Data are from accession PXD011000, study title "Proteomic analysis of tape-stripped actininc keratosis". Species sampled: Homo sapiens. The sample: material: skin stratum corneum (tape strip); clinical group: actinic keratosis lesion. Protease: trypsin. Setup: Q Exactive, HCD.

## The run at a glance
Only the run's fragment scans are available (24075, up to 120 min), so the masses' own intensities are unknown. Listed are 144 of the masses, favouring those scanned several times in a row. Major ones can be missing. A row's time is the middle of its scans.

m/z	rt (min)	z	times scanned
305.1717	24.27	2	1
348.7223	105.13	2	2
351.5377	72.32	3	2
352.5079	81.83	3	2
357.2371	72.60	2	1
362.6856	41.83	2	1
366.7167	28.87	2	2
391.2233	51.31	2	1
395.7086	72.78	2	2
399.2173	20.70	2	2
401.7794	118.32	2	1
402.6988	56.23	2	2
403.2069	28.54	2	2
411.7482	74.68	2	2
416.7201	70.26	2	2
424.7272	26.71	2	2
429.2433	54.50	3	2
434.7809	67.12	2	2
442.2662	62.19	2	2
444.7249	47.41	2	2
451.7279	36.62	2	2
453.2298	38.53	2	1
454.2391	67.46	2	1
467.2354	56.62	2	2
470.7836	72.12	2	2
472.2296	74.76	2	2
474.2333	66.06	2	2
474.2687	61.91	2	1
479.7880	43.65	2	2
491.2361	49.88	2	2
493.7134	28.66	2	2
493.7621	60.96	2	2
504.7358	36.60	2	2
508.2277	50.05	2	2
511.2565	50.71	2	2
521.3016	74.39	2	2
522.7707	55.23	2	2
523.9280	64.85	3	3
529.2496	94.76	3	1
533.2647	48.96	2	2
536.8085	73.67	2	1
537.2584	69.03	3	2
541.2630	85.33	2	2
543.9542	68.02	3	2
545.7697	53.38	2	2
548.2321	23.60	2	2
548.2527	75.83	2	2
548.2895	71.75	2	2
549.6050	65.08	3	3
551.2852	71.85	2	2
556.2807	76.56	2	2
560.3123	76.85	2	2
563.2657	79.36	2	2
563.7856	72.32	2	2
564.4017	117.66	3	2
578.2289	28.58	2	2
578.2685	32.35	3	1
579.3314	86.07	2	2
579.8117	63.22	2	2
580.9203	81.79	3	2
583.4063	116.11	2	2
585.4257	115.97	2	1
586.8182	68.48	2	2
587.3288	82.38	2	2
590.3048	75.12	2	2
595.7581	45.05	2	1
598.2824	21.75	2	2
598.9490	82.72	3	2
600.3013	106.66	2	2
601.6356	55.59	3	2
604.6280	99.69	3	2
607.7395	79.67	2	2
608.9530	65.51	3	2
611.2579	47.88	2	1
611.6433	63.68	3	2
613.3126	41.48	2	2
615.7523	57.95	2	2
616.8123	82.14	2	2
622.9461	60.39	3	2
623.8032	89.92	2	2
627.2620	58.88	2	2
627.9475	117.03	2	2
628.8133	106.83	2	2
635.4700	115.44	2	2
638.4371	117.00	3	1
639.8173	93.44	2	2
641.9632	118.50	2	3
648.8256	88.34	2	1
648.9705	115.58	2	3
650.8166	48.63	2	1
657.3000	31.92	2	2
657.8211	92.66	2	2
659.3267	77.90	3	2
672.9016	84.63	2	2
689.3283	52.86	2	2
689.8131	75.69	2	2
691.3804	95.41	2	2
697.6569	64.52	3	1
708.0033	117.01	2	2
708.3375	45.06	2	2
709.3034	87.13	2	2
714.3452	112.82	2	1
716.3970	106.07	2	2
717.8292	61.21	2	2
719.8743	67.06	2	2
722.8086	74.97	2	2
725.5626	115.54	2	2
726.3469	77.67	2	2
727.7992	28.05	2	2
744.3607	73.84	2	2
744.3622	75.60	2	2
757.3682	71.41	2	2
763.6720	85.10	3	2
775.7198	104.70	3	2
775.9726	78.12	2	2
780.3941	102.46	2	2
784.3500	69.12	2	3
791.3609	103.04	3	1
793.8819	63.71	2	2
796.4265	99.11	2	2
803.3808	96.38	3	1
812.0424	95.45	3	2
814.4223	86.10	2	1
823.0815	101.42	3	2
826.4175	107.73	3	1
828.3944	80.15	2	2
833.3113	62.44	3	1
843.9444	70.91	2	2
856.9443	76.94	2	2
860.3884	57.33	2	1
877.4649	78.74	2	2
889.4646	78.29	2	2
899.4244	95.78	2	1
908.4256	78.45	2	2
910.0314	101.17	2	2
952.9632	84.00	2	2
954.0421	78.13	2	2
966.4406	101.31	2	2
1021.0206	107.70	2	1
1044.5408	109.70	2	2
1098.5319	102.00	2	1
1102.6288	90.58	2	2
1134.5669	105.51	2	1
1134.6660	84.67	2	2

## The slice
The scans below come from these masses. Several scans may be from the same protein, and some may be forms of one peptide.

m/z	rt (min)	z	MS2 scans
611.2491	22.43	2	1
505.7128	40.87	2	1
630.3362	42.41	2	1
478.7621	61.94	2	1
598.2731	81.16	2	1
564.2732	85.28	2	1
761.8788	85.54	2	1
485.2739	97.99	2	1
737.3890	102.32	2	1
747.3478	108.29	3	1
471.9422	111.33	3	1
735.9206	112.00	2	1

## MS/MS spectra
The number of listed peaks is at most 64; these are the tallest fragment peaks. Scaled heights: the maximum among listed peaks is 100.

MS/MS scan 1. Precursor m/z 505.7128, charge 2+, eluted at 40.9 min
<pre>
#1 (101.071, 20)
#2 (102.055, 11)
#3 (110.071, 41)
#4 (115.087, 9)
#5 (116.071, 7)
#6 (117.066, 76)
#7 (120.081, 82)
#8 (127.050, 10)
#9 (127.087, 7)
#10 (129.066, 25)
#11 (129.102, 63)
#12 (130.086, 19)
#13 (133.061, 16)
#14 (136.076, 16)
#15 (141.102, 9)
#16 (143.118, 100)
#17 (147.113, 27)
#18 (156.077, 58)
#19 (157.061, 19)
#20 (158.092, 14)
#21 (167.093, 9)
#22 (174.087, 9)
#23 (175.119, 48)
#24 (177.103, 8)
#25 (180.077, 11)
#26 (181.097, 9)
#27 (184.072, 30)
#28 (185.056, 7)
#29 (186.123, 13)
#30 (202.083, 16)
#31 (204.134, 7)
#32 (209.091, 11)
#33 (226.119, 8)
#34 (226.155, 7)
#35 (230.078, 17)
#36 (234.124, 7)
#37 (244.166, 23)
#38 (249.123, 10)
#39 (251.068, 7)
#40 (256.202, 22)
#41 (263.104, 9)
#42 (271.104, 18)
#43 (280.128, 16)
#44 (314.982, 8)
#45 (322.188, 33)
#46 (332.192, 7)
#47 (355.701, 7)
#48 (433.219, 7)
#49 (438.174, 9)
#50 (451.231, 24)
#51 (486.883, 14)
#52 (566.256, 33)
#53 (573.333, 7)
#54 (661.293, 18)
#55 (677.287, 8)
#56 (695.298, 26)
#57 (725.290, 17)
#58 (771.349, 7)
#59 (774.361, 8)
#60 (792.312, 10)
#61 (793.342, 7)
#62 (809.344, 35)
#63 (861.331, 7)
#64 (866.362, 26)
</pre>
Interpretation: (cam)-SGNEDEFR (fairly high, 85%)
From: Alpha-amylase 1A (AMY1A, P0DUB6) (or a close relative)
Assigned peaks:
imm. F	120.081
a1	117.066
y1	175.119
y6	809.344
y2	322.188
y4	566.256
b2-H2O	184.072
y7	866.362
y5	695.298
y3	451.231
b2	202.083
y1-NH3	158.092
imm. E	102.055
y6-NH3	792.312
a2	174.087
y5-H2O	677.287
y3-H2O	433.219

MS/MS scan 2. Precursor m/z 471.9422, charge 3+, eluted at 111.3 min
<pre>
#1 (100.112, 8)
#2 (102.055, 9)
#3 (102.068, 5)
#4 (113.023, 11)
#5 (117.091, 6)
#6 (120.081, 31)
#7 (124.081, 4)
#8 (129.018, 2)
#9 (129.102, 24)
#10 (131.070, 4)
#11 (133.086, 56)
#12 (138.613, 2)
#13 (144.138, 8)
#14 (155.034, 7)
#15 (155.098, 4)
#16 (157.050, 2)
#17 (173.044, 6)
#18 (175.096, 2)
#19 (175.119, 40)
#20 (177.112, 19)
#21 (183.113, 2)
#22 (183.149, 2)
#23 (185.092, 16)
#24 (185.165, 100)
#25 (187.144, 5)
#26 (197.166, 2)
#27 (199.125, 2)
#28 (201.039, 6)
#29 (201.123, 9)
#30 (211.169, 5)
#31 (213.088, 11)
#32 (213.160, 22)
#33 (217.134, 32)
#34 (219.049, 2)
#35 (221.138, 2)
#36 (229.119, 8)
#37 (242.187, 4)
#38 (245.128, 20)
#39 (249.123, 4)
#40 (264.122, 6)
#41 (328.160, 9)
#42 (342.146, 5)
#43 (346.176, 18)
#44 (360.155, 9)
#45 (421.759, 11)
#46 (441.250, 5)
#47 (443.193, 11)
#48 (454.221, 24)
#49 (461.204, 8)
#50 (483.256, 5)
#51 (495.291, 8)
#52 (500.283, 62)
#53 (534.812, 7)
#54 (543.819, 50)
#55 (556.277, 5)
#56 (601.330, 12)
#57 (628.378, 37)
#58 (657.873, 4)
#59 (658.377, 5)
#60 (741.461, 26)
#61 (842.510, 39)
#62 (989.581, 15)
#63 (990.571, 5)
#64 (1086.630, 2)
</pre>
Interpretation: VLDPFTIKPLDR (high, 99%)
From: Transketolase (TKT, P29401)
Assigned peaks:
a2	185.165
y4	500.283
y9 2+	543.819
y1	175.119
y7	842.510
y5	628.378
internal-PF-CO	217.134
imm. F	120.081
y6	741.461
b2	213.160
internal-PF	245.128
internal-PFT	346.176
internal-DP-CO	185.092
y8	989.581
y10 2+	601.330
y7 2+	421.759
internal-DP	213.088
internal-DPF	360.155
internal-LD-CO	201.123
y8 2+	495.291
internal-DPFT	461.204
internal-LD	229.119
y9-H2O 2+	534.812
y11 2+ M+1	658.377
y4-NH3	483.256
internal-IK	242.187
internal-FT	249.123
y11 2+	657.873
y9	1086.630

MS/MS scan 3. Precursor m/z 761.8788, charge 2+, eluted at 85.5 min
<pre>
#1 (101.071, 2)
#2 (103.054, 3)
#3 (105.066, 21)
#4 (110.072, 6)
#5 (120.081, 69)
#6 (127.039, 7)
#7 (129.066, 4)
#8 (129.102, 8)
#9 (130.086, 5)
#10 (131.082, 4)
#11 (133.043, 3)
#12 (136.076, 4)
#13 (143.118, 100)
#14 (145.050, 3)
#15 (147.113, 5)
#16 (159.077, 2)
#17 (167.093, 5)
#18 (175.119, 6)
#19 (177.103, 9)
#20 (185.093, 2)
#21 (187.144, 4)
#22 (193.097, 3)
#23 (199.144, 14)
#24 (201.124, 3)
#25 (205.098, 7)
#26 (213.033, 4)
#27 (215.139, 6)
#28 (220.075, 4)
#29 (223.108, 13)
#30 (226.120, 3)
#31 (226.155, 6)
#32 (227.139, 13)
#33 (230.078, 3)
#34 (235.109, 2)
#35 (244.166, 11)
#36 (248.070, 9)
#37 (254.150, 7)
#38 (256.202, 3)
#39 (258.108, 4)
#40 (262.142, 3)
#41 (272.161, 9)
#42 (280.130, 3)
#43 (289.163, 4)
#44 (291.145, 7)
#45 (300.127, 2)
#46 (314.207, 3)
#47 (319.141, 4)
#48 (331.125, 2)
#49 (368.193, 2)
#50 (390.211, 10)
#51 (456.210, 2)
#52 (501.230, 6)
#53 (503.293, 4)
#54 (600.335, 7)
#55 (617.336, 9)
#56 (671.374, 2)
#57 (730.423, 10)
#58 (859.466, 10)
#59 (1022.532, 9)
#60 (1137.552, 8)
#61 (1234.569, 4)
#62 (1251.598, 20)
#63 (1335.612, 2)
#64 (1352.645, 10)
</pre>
Interpretation: (cam)-LTNDYELNITNR (fairly high, 85%)
From: Serpin B13 (SERPINB13, Q9UIV8)
Assigned peaks:
a1	143.118
y10	1251.598
a2	244.166
y3	390.211
y7	859.466
y11	1352.645
y6	730.423
b2	272.161
y8	1022.532
y5	617.336
y9	1137.552
b2-H2O	254.150
y1	175.119
internal-IT	215.139
b4	501.230
imm. Y	136.076
y2	289.163
internal-IT-CO	187.144
y4	503.293
y10-NH3	1234.569
internal-ND	230.078
b3-H2O	368.193
y11-NH3	1335.612
internal-TND	331.125

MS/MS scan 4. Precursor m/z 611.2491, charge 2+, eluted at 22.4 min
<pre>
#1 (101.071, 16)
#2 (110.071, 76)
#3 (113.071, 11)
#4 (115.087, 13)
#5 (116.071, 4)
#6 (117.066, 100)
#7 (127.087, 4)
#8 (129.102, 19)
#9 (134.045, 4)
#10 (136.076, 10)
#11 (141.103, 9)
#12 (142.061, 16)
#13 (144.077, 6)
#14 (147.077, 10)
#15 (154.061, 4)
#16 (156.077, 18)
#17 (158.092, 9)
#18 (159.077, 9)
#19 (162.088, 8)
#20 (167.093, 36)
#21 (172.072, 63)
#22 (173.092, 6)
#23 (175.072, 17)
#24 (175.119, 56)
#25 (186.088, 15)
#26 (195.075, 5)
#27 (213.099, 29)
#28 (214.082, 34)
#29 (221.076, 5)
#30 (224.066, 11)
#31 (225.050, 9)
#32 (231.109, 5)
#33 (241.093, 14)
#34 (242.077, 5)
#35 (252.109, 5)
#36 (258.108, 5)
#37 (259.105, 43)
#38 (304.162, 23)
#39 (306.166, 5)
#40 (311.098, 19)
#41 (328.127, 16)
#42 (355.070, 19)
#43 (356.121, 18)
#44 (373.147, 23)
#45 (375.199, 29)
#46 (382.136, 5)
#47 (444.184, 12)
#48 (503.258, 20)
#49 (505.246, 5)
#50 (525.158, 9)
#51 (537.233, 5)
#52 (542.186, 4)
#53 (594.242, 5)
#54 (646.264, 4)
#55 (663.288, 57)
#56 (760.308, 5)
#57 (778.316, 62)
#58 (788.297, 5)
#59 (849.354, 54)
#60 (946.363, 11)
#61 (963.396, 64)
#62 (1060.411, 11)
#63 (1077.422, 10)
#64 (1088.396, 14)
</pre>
Interpretation: (cam)-SNNADC(cam)QAER (medium, 70%)
From: Tuftelin (TUFT1, Q9NNX1), if the peptide is right
Assigned peaks:
a1	117.066
y8	963.396
y6	778.316
y5	663.288
y1	175.119
y7	849.354
b2	259.105
y3	375.199
y2	304.162
b3	373.147
y4	503.258
b3-NH3	356.121
imm. Q	101.071
internal-NA	186.088
b2-H2O	241.093
b4	444.184
y8-NH3	946.363
y9-NH3	1060.411
y1-NH3	158.092
y6-H2O	760.308
b2-NH3	242.077
a2	231.109
b5-NH3	542.186
y5-NH3	646.264

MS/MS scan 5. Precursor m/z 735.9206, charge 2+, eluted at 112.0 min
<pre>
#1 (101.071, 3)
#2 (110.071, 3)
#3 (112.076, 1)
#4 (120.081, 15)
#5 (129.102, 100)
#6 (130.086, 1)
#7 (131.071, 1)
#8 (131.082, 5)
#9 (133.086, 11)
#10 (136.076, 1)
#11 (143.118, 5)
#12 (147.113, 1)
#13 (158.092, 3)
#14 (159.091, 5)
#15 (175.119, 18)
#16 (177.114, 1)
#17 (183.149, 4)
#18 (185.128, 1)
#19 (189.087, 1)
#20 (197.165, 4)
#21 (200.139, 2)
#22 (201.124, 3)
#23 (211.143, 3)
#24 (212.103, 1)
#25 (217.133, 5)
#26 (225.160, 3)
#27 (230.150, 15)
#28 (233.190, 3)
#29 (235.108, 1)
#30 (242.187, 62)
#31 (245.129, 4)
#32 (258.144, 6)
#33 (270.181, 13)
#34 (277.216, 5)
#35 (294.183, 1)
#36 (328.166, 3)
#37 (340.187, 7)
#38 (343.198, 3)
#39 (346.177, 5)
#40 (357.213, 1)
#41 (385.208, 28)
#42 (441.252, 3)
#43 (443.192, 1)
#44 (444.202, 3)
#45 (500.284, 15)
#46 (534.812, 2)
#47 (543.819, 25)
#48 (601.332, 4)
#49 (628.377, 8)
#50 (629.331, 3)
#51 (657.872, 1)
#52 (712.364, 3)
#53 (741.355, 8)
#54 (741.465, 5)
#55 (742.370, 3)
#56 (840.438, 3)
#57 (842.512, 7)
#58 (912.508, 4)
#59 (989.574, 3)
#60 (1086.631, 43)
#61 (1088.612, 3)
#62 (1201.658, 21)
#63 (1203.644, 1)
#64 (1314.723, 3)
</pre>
Relative to scan 2, the neutral mass is about 57.02 Da heavier. Recurring here: scan 2's y5, y6, y7, y8, y9, y9 2+, y10 2+ and y11 2+. Shifted by that mass: scan 2's b2 to 270.181.
Interpretation: (cam)-VLDPFTIKPLDR (medium, 80%)
From: Transketolase (TKT, P29401), if the peptide is right
Assigned peaks:
a1	129.102
a2	242.187
y9	1086.631
b3	385.208
y9 2+	543.819
y10	1201.658
y1	175.119
y4	500.284
imm. F	120.081
b2	270.181
y5	628.377
y7	842.512
internal-PFT	346.177
y6	741.465
internal-PF-CO	217.133
internal-PF	245.129
internal-PL-CO	183.149
y10 2+	601.332
y1-NH3	158.092
b5	629.331
y8	989.574
y11	1314.723
internal-PFT-H2O	328.166
internal-PL	211.143
b6-H2O	712.364
b9 2+	534.812
a3	357.213
y11 2+	657.872

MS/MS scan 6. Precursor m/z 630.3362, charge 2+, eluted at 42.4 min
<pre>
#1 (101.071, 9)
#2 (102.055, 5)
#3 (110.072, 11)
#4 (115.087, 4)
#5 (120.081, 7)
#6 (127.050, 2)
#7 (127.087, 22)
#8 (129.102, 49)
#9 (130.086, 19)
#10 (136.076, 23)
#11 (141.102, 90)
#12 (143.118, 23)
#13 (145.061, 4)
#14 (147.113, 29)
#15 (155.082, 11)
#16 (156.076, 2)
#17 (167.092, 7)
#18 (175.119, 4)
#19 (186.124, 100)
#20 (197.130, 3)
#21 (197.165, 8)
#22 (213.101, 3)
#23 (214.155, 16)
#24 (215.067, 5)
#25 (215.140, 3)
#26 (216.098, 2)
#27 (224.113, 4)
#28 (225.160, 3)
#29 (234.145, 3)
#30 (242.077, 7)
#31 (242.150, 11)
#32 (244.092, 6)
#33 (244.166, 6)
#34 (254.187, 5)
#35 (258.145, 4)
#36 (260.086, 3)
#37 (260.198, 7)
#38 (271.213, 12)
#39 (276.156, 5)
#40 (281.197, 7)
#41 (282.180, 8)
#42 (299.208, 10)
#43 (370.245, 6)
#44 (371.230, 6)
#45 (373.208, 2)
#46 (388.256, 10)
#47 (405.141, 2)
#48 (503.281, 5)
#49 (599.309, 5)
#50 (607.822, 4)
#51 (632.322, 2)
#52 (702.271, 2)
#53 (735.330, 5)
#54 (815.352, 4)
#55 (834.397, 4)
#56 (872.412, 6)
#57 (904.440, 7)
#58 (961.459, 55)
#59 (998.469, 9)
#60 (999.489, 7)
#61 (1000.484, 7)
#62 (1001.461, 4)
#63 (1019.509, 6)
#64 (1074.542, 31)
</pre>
Interpretation: (cam)-KLGGSQEDQIK (fairly high, 85%)
From: Transaldolase (TALDO1, P37837)
Assigned peaks:
b1	186.124
y9	961.459
y1-H2O	129.102
y10	1074.542
y1	147.113
y1-NH3	130.086
internal-QI-CO	214.155
a2	271.213
internal-QI	242.150
y3	388.256
b2	299.208
imm. Q	101.071
b2-NH3	282.180
b2-H2O	281.197
y8	904.440
y2	260.198
y3-NH3	371.230
b8	872.412
y3-H2O	370.245
internal-DQ	244.092
y4	503.281
imm. E	102.055
internal-GS	145.061
internal-GS-H2O	127.050
y5	632.322
internal-SQ	216.098

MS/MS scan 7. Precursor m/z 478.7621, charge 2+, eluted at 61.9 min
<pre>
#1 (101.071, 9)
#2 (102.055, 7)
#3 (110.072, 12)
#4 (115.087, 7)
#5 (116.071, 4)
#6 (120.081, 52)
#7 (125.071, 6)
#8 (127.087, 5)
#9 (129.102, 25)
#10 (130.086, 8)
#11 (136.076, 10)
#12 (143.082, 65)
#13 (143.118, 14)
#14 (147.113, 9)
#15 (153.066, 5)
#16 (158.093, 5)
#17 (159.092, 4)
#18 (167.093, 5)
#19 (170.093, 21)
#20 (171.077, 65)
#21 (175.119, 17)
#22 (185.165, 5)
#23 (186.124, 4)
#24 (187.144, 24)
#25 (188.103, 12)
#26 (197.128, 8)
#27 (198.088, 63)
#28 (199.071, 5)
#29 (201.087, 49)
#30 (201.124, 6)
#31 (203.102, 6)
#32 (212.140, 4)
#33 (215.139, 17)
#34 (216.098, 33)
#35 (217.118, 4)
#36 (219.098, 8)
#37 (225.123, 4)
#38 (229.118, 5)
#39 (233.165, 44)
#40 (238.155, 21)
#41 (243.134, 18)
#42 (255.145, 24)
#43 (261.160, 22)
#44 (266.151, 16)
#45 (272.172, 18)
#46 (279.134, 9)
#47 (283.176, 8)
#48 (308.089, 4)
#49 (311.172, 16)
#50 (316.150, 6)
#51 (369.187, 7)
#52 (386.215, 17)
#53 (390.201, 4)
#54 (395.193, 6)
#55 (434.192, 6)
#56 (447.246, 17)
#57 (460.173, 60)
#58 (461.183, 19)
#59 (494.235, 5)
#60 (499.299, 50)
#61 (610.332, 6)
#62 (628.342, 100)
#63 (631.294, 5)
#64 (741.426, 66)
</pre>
Interpretation: (cam)-GTIEINPR (medium, 70%)
From: Quinone oxidoreductase (CRYZ, Q08257), if the peptide is right
Assigned peaks:
y5	628.342
y6	741.426
b2-H2O	198.088
y4	499.299
b2	216.098
y2-NH3	255.145
y2	272.172
y3	386.215
y1	175.119
b3-H2O	311.172
a2	188.103
imm. E	102.055
y3-NH3	369.187
y5-H2O	610.332
y1-NH3	158.093

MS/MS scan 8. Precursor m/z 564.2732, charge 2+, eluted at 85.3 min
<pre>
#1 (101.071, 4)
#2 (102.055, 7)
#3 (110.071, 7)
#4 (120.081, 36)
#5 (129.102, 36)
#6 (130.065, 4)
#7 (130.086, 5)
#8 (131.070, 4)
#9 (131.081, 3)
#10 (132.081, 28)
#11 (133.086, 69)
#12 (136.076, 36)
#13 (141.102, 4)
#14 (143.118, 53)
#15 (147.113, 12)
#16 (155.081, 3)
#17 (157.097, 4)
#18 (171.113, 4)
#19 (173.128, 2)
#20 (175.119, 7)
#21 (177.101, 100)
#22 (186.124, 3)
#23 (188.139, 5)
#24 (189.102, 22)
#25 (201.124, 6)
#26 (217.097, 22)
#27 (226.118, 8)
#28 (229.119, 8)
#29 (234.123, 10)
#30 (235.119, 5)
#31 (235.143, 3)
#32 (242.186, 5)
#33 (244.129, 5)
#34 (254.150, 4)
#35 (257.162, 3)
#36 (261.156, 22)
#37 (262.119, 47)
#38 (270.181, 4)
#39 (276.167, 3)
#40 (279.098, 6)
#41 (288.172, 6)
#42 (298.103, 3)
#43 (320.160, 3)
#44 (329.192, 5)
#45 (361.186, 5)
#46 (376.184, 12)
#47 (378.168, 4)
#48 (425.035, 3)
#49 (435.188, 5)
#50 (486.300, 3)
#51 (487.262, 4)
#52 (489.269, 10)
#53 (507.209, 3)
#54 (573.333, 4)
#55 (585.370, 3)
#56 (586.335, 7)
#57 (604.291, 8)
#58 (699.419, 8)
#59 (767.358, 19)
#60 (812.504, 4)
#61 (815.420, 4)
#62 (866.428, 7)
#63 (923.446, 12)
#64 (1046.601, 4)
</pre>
Interpretation: (cam)-FGVYDIDNK (fairly high, 85%)
From: Copine-3 (CPNE3, O75131)
Assigned peaks:
a1	177.101
b2	262.119
imm. Y	136.076
imm. F	120.081
y1-H2O	129.102
y2	261.156
y6	767.358
y8	923.446
y3	376.184
y1	147.113
a2	234.123
y4	489.269
internal-DI	229.119
y5	604.291
y7	866.428
internal-DI-CO	201.124
internal-YD	279.098
b3	361.186
internal-GVYD	435.188
y1-NH3	130.086
y2-NH3	244.129
internal-GV	157.097
internal-VYD	378.168
internal-YDID	507.209
internal-GVY	320.160

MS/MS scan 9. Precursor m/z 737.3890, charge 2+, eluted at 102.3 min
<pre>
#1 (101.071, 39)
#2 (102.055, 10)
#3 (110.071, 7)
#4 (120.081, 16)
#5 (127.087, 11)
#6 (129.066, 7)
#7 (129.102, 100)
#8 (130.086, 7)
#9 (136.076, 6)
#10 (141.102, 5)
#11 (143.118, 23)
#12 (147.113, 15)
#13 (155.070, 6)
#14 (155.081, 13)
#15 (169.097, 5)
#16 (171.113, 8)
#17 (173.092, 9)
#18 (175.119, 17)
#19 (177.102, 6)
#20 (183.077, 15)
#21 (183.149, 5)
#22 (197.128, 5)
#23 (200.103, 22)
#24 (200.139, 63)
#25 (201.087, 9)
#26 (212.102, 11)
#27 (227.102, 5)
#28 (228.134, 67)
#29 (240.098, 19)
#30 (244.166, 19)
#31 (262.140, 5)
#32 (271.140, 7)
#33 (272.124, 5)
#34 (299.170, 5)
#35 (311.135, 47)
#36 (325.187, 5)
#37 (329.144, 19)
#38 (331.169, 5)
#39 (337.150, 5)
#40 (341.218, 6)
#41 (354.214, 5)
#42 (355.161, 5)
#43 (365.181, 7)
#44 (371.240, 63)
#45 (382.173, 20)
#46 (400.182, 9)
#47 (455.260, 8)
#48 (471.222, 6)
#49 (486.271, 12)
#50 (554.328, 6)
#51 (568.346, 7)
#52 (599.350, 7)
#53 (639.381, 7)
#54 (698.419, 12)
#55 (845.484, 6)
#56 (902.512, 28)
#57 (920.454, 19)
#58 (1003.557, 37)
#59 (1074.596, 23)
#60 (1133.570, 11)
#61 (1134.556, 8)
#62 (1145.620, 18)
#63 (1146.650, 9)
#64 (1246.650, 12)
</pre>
Interpretation: (cam)-VALNVSC(cam)ANLLDK (low, 60%)
From: Copine-3 (CPNE3, O75131), if the peptide is right
Assigned peaks:
a1	129.102
b2	228.134
a2	200.139
y8	920.454
y1	147.113
y11	1246.650
y10	1133.570
b4	455.260
y1-NH3	130.086
b5	554.328
b3	341.218
y2	262.140
internal-ALN	299.170

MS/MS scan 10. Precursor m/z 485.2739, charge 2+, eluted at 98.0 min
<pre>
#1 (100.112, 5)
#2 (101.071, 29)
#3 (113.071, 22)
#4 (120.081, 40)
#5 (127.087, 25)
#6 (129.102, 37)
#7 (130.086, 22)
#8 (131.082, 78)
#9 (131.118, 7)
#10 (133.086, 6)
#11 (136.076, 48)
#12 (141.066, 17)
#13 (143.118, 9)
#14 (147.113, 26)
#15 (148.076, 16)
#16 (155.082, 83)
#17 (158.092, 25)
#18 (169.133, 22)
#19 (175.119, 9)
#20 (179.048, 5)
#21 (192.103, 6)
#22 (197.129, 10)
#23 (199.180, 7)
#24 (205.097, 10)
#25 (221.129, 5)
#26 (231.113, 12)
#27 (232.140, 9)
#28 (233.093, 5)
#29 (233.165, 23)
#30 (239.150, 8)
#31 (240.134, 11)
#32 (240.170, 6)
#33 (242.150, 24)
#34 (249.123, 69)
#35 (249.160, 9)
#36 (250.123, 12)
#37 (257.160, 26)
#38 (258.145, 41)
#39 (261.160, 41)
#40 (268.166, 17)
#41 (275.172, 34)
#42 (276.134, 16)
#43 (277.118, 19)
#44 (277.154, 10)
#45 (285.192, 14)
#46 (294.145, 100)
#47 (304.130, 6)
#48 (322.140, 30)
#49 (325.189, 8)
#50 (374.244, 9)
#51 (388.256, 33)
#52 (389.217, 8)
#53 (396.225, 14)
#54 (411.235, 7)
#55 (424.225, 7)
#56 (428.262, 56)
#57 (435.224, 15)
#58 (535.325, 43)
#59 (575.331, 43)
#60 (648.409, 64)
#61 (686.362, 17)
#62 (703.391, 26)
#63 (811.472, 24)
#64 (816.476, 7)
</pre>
Interpretation: (cam)-TYLFLQK (fairly high, 85%)
From: Serpin B13 (SERPINB13, Q9UIV8)
Assigned peaks:
a2	294.145
a1	131.082
y5	648.409
imm. Y	136.076
y4	535.325
internal-LF	261.160
y2-NH3	258.145
imm. F	120.081
y1-H2O	129.102
y2	275.172
y3	388.256
b2	322.140
imm. Q	101.071
y1	147.113
y2-H2O	257.160
internal-LQ	242.150
y6	811.472
internal-LF-CO	233.165
y1-NH3	130.086
y4 2+	268.166
b3	435.224
internal-YL	277.154
internal-YL-CO	249.160
internal-LFL	374.244
internal-FLQ	389.217
internal-YLF	424.225
b2-H2O	304.130

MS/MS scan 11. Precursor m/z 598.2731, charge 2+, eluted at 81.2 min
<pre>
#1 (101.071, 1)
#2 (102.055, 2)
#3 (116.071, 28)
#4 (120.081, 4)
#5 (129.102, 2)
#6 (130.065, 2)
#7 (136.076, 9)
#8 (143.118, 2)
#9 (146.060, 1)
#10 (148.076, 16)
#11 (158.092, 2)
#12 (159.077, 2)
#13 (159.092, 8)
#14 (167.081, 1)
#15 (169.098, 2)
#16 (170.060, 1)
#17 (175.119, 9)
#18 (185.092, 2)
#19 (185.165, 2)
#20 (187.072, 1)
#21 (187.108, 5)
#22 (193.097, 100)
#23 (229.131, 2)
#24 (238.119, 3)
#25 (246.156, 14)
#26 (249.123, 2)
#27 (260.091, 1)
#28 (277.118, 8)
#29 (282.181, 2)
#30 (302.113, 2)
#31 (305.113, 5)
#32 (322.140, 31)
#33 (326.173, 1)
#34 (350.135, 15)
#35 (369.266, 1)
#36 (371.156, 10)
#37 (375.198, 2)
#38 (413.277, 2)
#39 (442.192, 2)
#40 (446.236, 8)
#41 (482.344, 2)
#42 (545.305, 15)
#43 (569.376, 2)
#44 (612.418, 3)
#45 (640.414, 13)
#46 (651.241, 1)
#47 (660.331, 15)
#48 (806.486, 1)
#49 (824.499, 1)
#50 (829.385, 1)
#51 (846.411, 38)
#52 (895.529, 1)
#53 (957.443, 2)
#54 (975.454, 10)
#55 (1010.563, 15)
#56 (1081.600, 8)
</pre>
Interpretation: (cam)-YEWDVAEAR (fairly high, 85%)
From: Elongation factor 2 (EEF2, P13639)
Assigned peaks:
a1	193.097
y7	846.411
a2	322.140
y5	545.305
y6	660.331
b2	350.135
y2	246.156
y8	975.454
y1	175.119
imm. Y	136.076
imm. W	159.092
y4	446.236
internal-WD	302.113
y1-NH3	158.092
y8-H2O	957.443
y3	375.198
imm. E	102.055
y2-NH3	229.131
b4	651.241
y7-NH3	829.385

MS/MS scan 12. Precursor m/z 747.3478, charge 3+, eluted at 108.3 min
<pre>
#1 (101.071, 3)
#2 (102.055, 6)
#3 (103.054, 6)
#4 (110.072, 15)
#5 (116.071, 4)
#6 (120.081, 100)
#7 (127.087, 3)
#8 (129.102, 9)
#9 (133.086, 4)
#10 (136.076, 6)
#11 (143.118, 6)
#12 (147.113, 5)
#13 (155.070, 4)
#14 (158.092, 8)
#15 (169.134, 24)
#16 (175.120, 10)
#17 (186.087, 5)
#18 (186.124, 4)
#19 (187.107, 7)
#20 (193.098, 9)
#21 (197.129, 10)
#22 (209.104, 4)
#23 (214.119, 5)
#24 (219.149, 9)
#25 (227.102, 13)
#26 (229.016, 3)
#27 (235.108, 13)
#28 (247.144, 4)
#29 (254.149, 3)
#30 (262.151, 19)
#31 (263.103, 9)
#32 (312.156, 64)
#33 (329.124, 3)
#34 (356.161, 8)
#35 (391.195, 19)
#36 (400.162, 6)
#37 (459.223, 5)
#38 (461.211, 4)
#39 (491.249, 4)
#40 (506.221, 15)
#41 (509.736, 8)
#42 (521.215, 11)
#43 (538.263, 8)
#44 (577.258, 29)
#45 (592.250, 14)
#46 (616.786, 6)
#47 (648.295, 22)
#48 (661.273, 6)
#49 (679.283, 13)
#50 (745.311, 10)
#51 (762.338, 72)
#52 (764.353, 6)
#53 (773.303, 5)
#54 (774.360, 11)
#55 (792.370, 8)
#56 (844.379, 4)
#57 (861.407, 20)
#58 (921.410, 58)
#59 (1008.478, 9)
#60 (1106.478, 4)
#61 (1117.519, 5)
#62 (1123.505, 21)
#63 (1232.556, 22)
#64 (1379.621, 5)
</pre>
Interpretation: (cam)-YYHASLEPVDFVNAADESR (low, 40%); else YYH(cam)ASLEPVDFVNAADESR (very low, 30%)
Positional isomers that this scan does not fully resolve.
From: Serpin B13 (SERPINB13, Q9UIV8), if the peptide is right
Assigned peaks under the best match:
imm. F	120.081
y7	762.338
internal-PVD	312.156
b7	921.410
y5	577.258
internal-PV-CO	169.134
y6	648.295
b10	1232.556
y10	1123.505
y8	861.407
y3	391.195
y2	262.151
imm. H	110.072
y4	506.221
b4	592.250
b5	679.283
internal-EP	227.102
internal-DF-CO	235.108
b3	521.215
b6-H2O	774.360
y7-NH3	745.311
y1	175.120
internal-PV	197.129
internal-FV-CO	219.149
a1	193.098
internal-DF	263.103
y9	1008.478
b6	792.370
a2	356.161
b8 2+	509.736
y1-NH3	158.092
imm. E	102.055
imm. Y	136.076
b10 2+	616.786
b5-H2O	661.273
b11	1379.621
internal-VN	214.119
internal-NA	186.087
internal-PVDF	459.223
b9	1117.519
y10-NH3	1106.478
internal-FV	247.144
y8-NH3	844.379
internal-VN-CO	186.124
b7 2+	461.211
internal-HA	209.104

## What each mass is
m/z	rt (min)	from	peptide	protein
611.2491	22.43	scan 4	(cam)-SNNADC(cam)QAER (uncertain)	TUFT1, if the peptide is right
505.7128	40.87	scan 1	(cam)-SGNEDEFR	AMY1A (or a close relative)
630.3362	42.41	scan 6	(cam)-KLGGSQEDQIK	TALDO1
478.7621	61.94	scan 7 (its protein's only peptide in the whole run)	(cam)-GTIEINPR (uncertain)	CRYZ, if the peptide is right (rests on one peptide)
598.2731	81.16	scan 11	(cam)-YEWDVAEAR	EEF2
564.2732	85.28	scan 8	(cam)-FGVYDIDNK	CPNE3
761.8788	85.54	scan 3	(cam)-LTNDYELNITNR	SERPINB13
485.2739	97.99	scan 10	(cam)-TYLFLQK	SERPINB13
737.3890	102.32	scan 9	(cam)-VALNVSC(cam)ANLLDK (uncertain)	CPNE3, if the peptide is right
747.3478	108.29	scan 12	(cam)-YYHASLEPVDFVNAADESR (only a guess)	SERPINB13, if the peptide is right
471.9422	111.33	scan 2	VLDPFTIKPLDR	TKT
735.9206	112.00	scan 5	(cam)-VLDPFTIKPLDR (uncertain)	TKT, if the peptide is right

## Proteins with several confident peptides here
- Scans 3 and 10: 2 peptides of Serpin B13 (SERPINB13, Q9UIV8). These scans cover residues 96-107 and 113-119 of its 391 residues. Scan 12 may belong here too.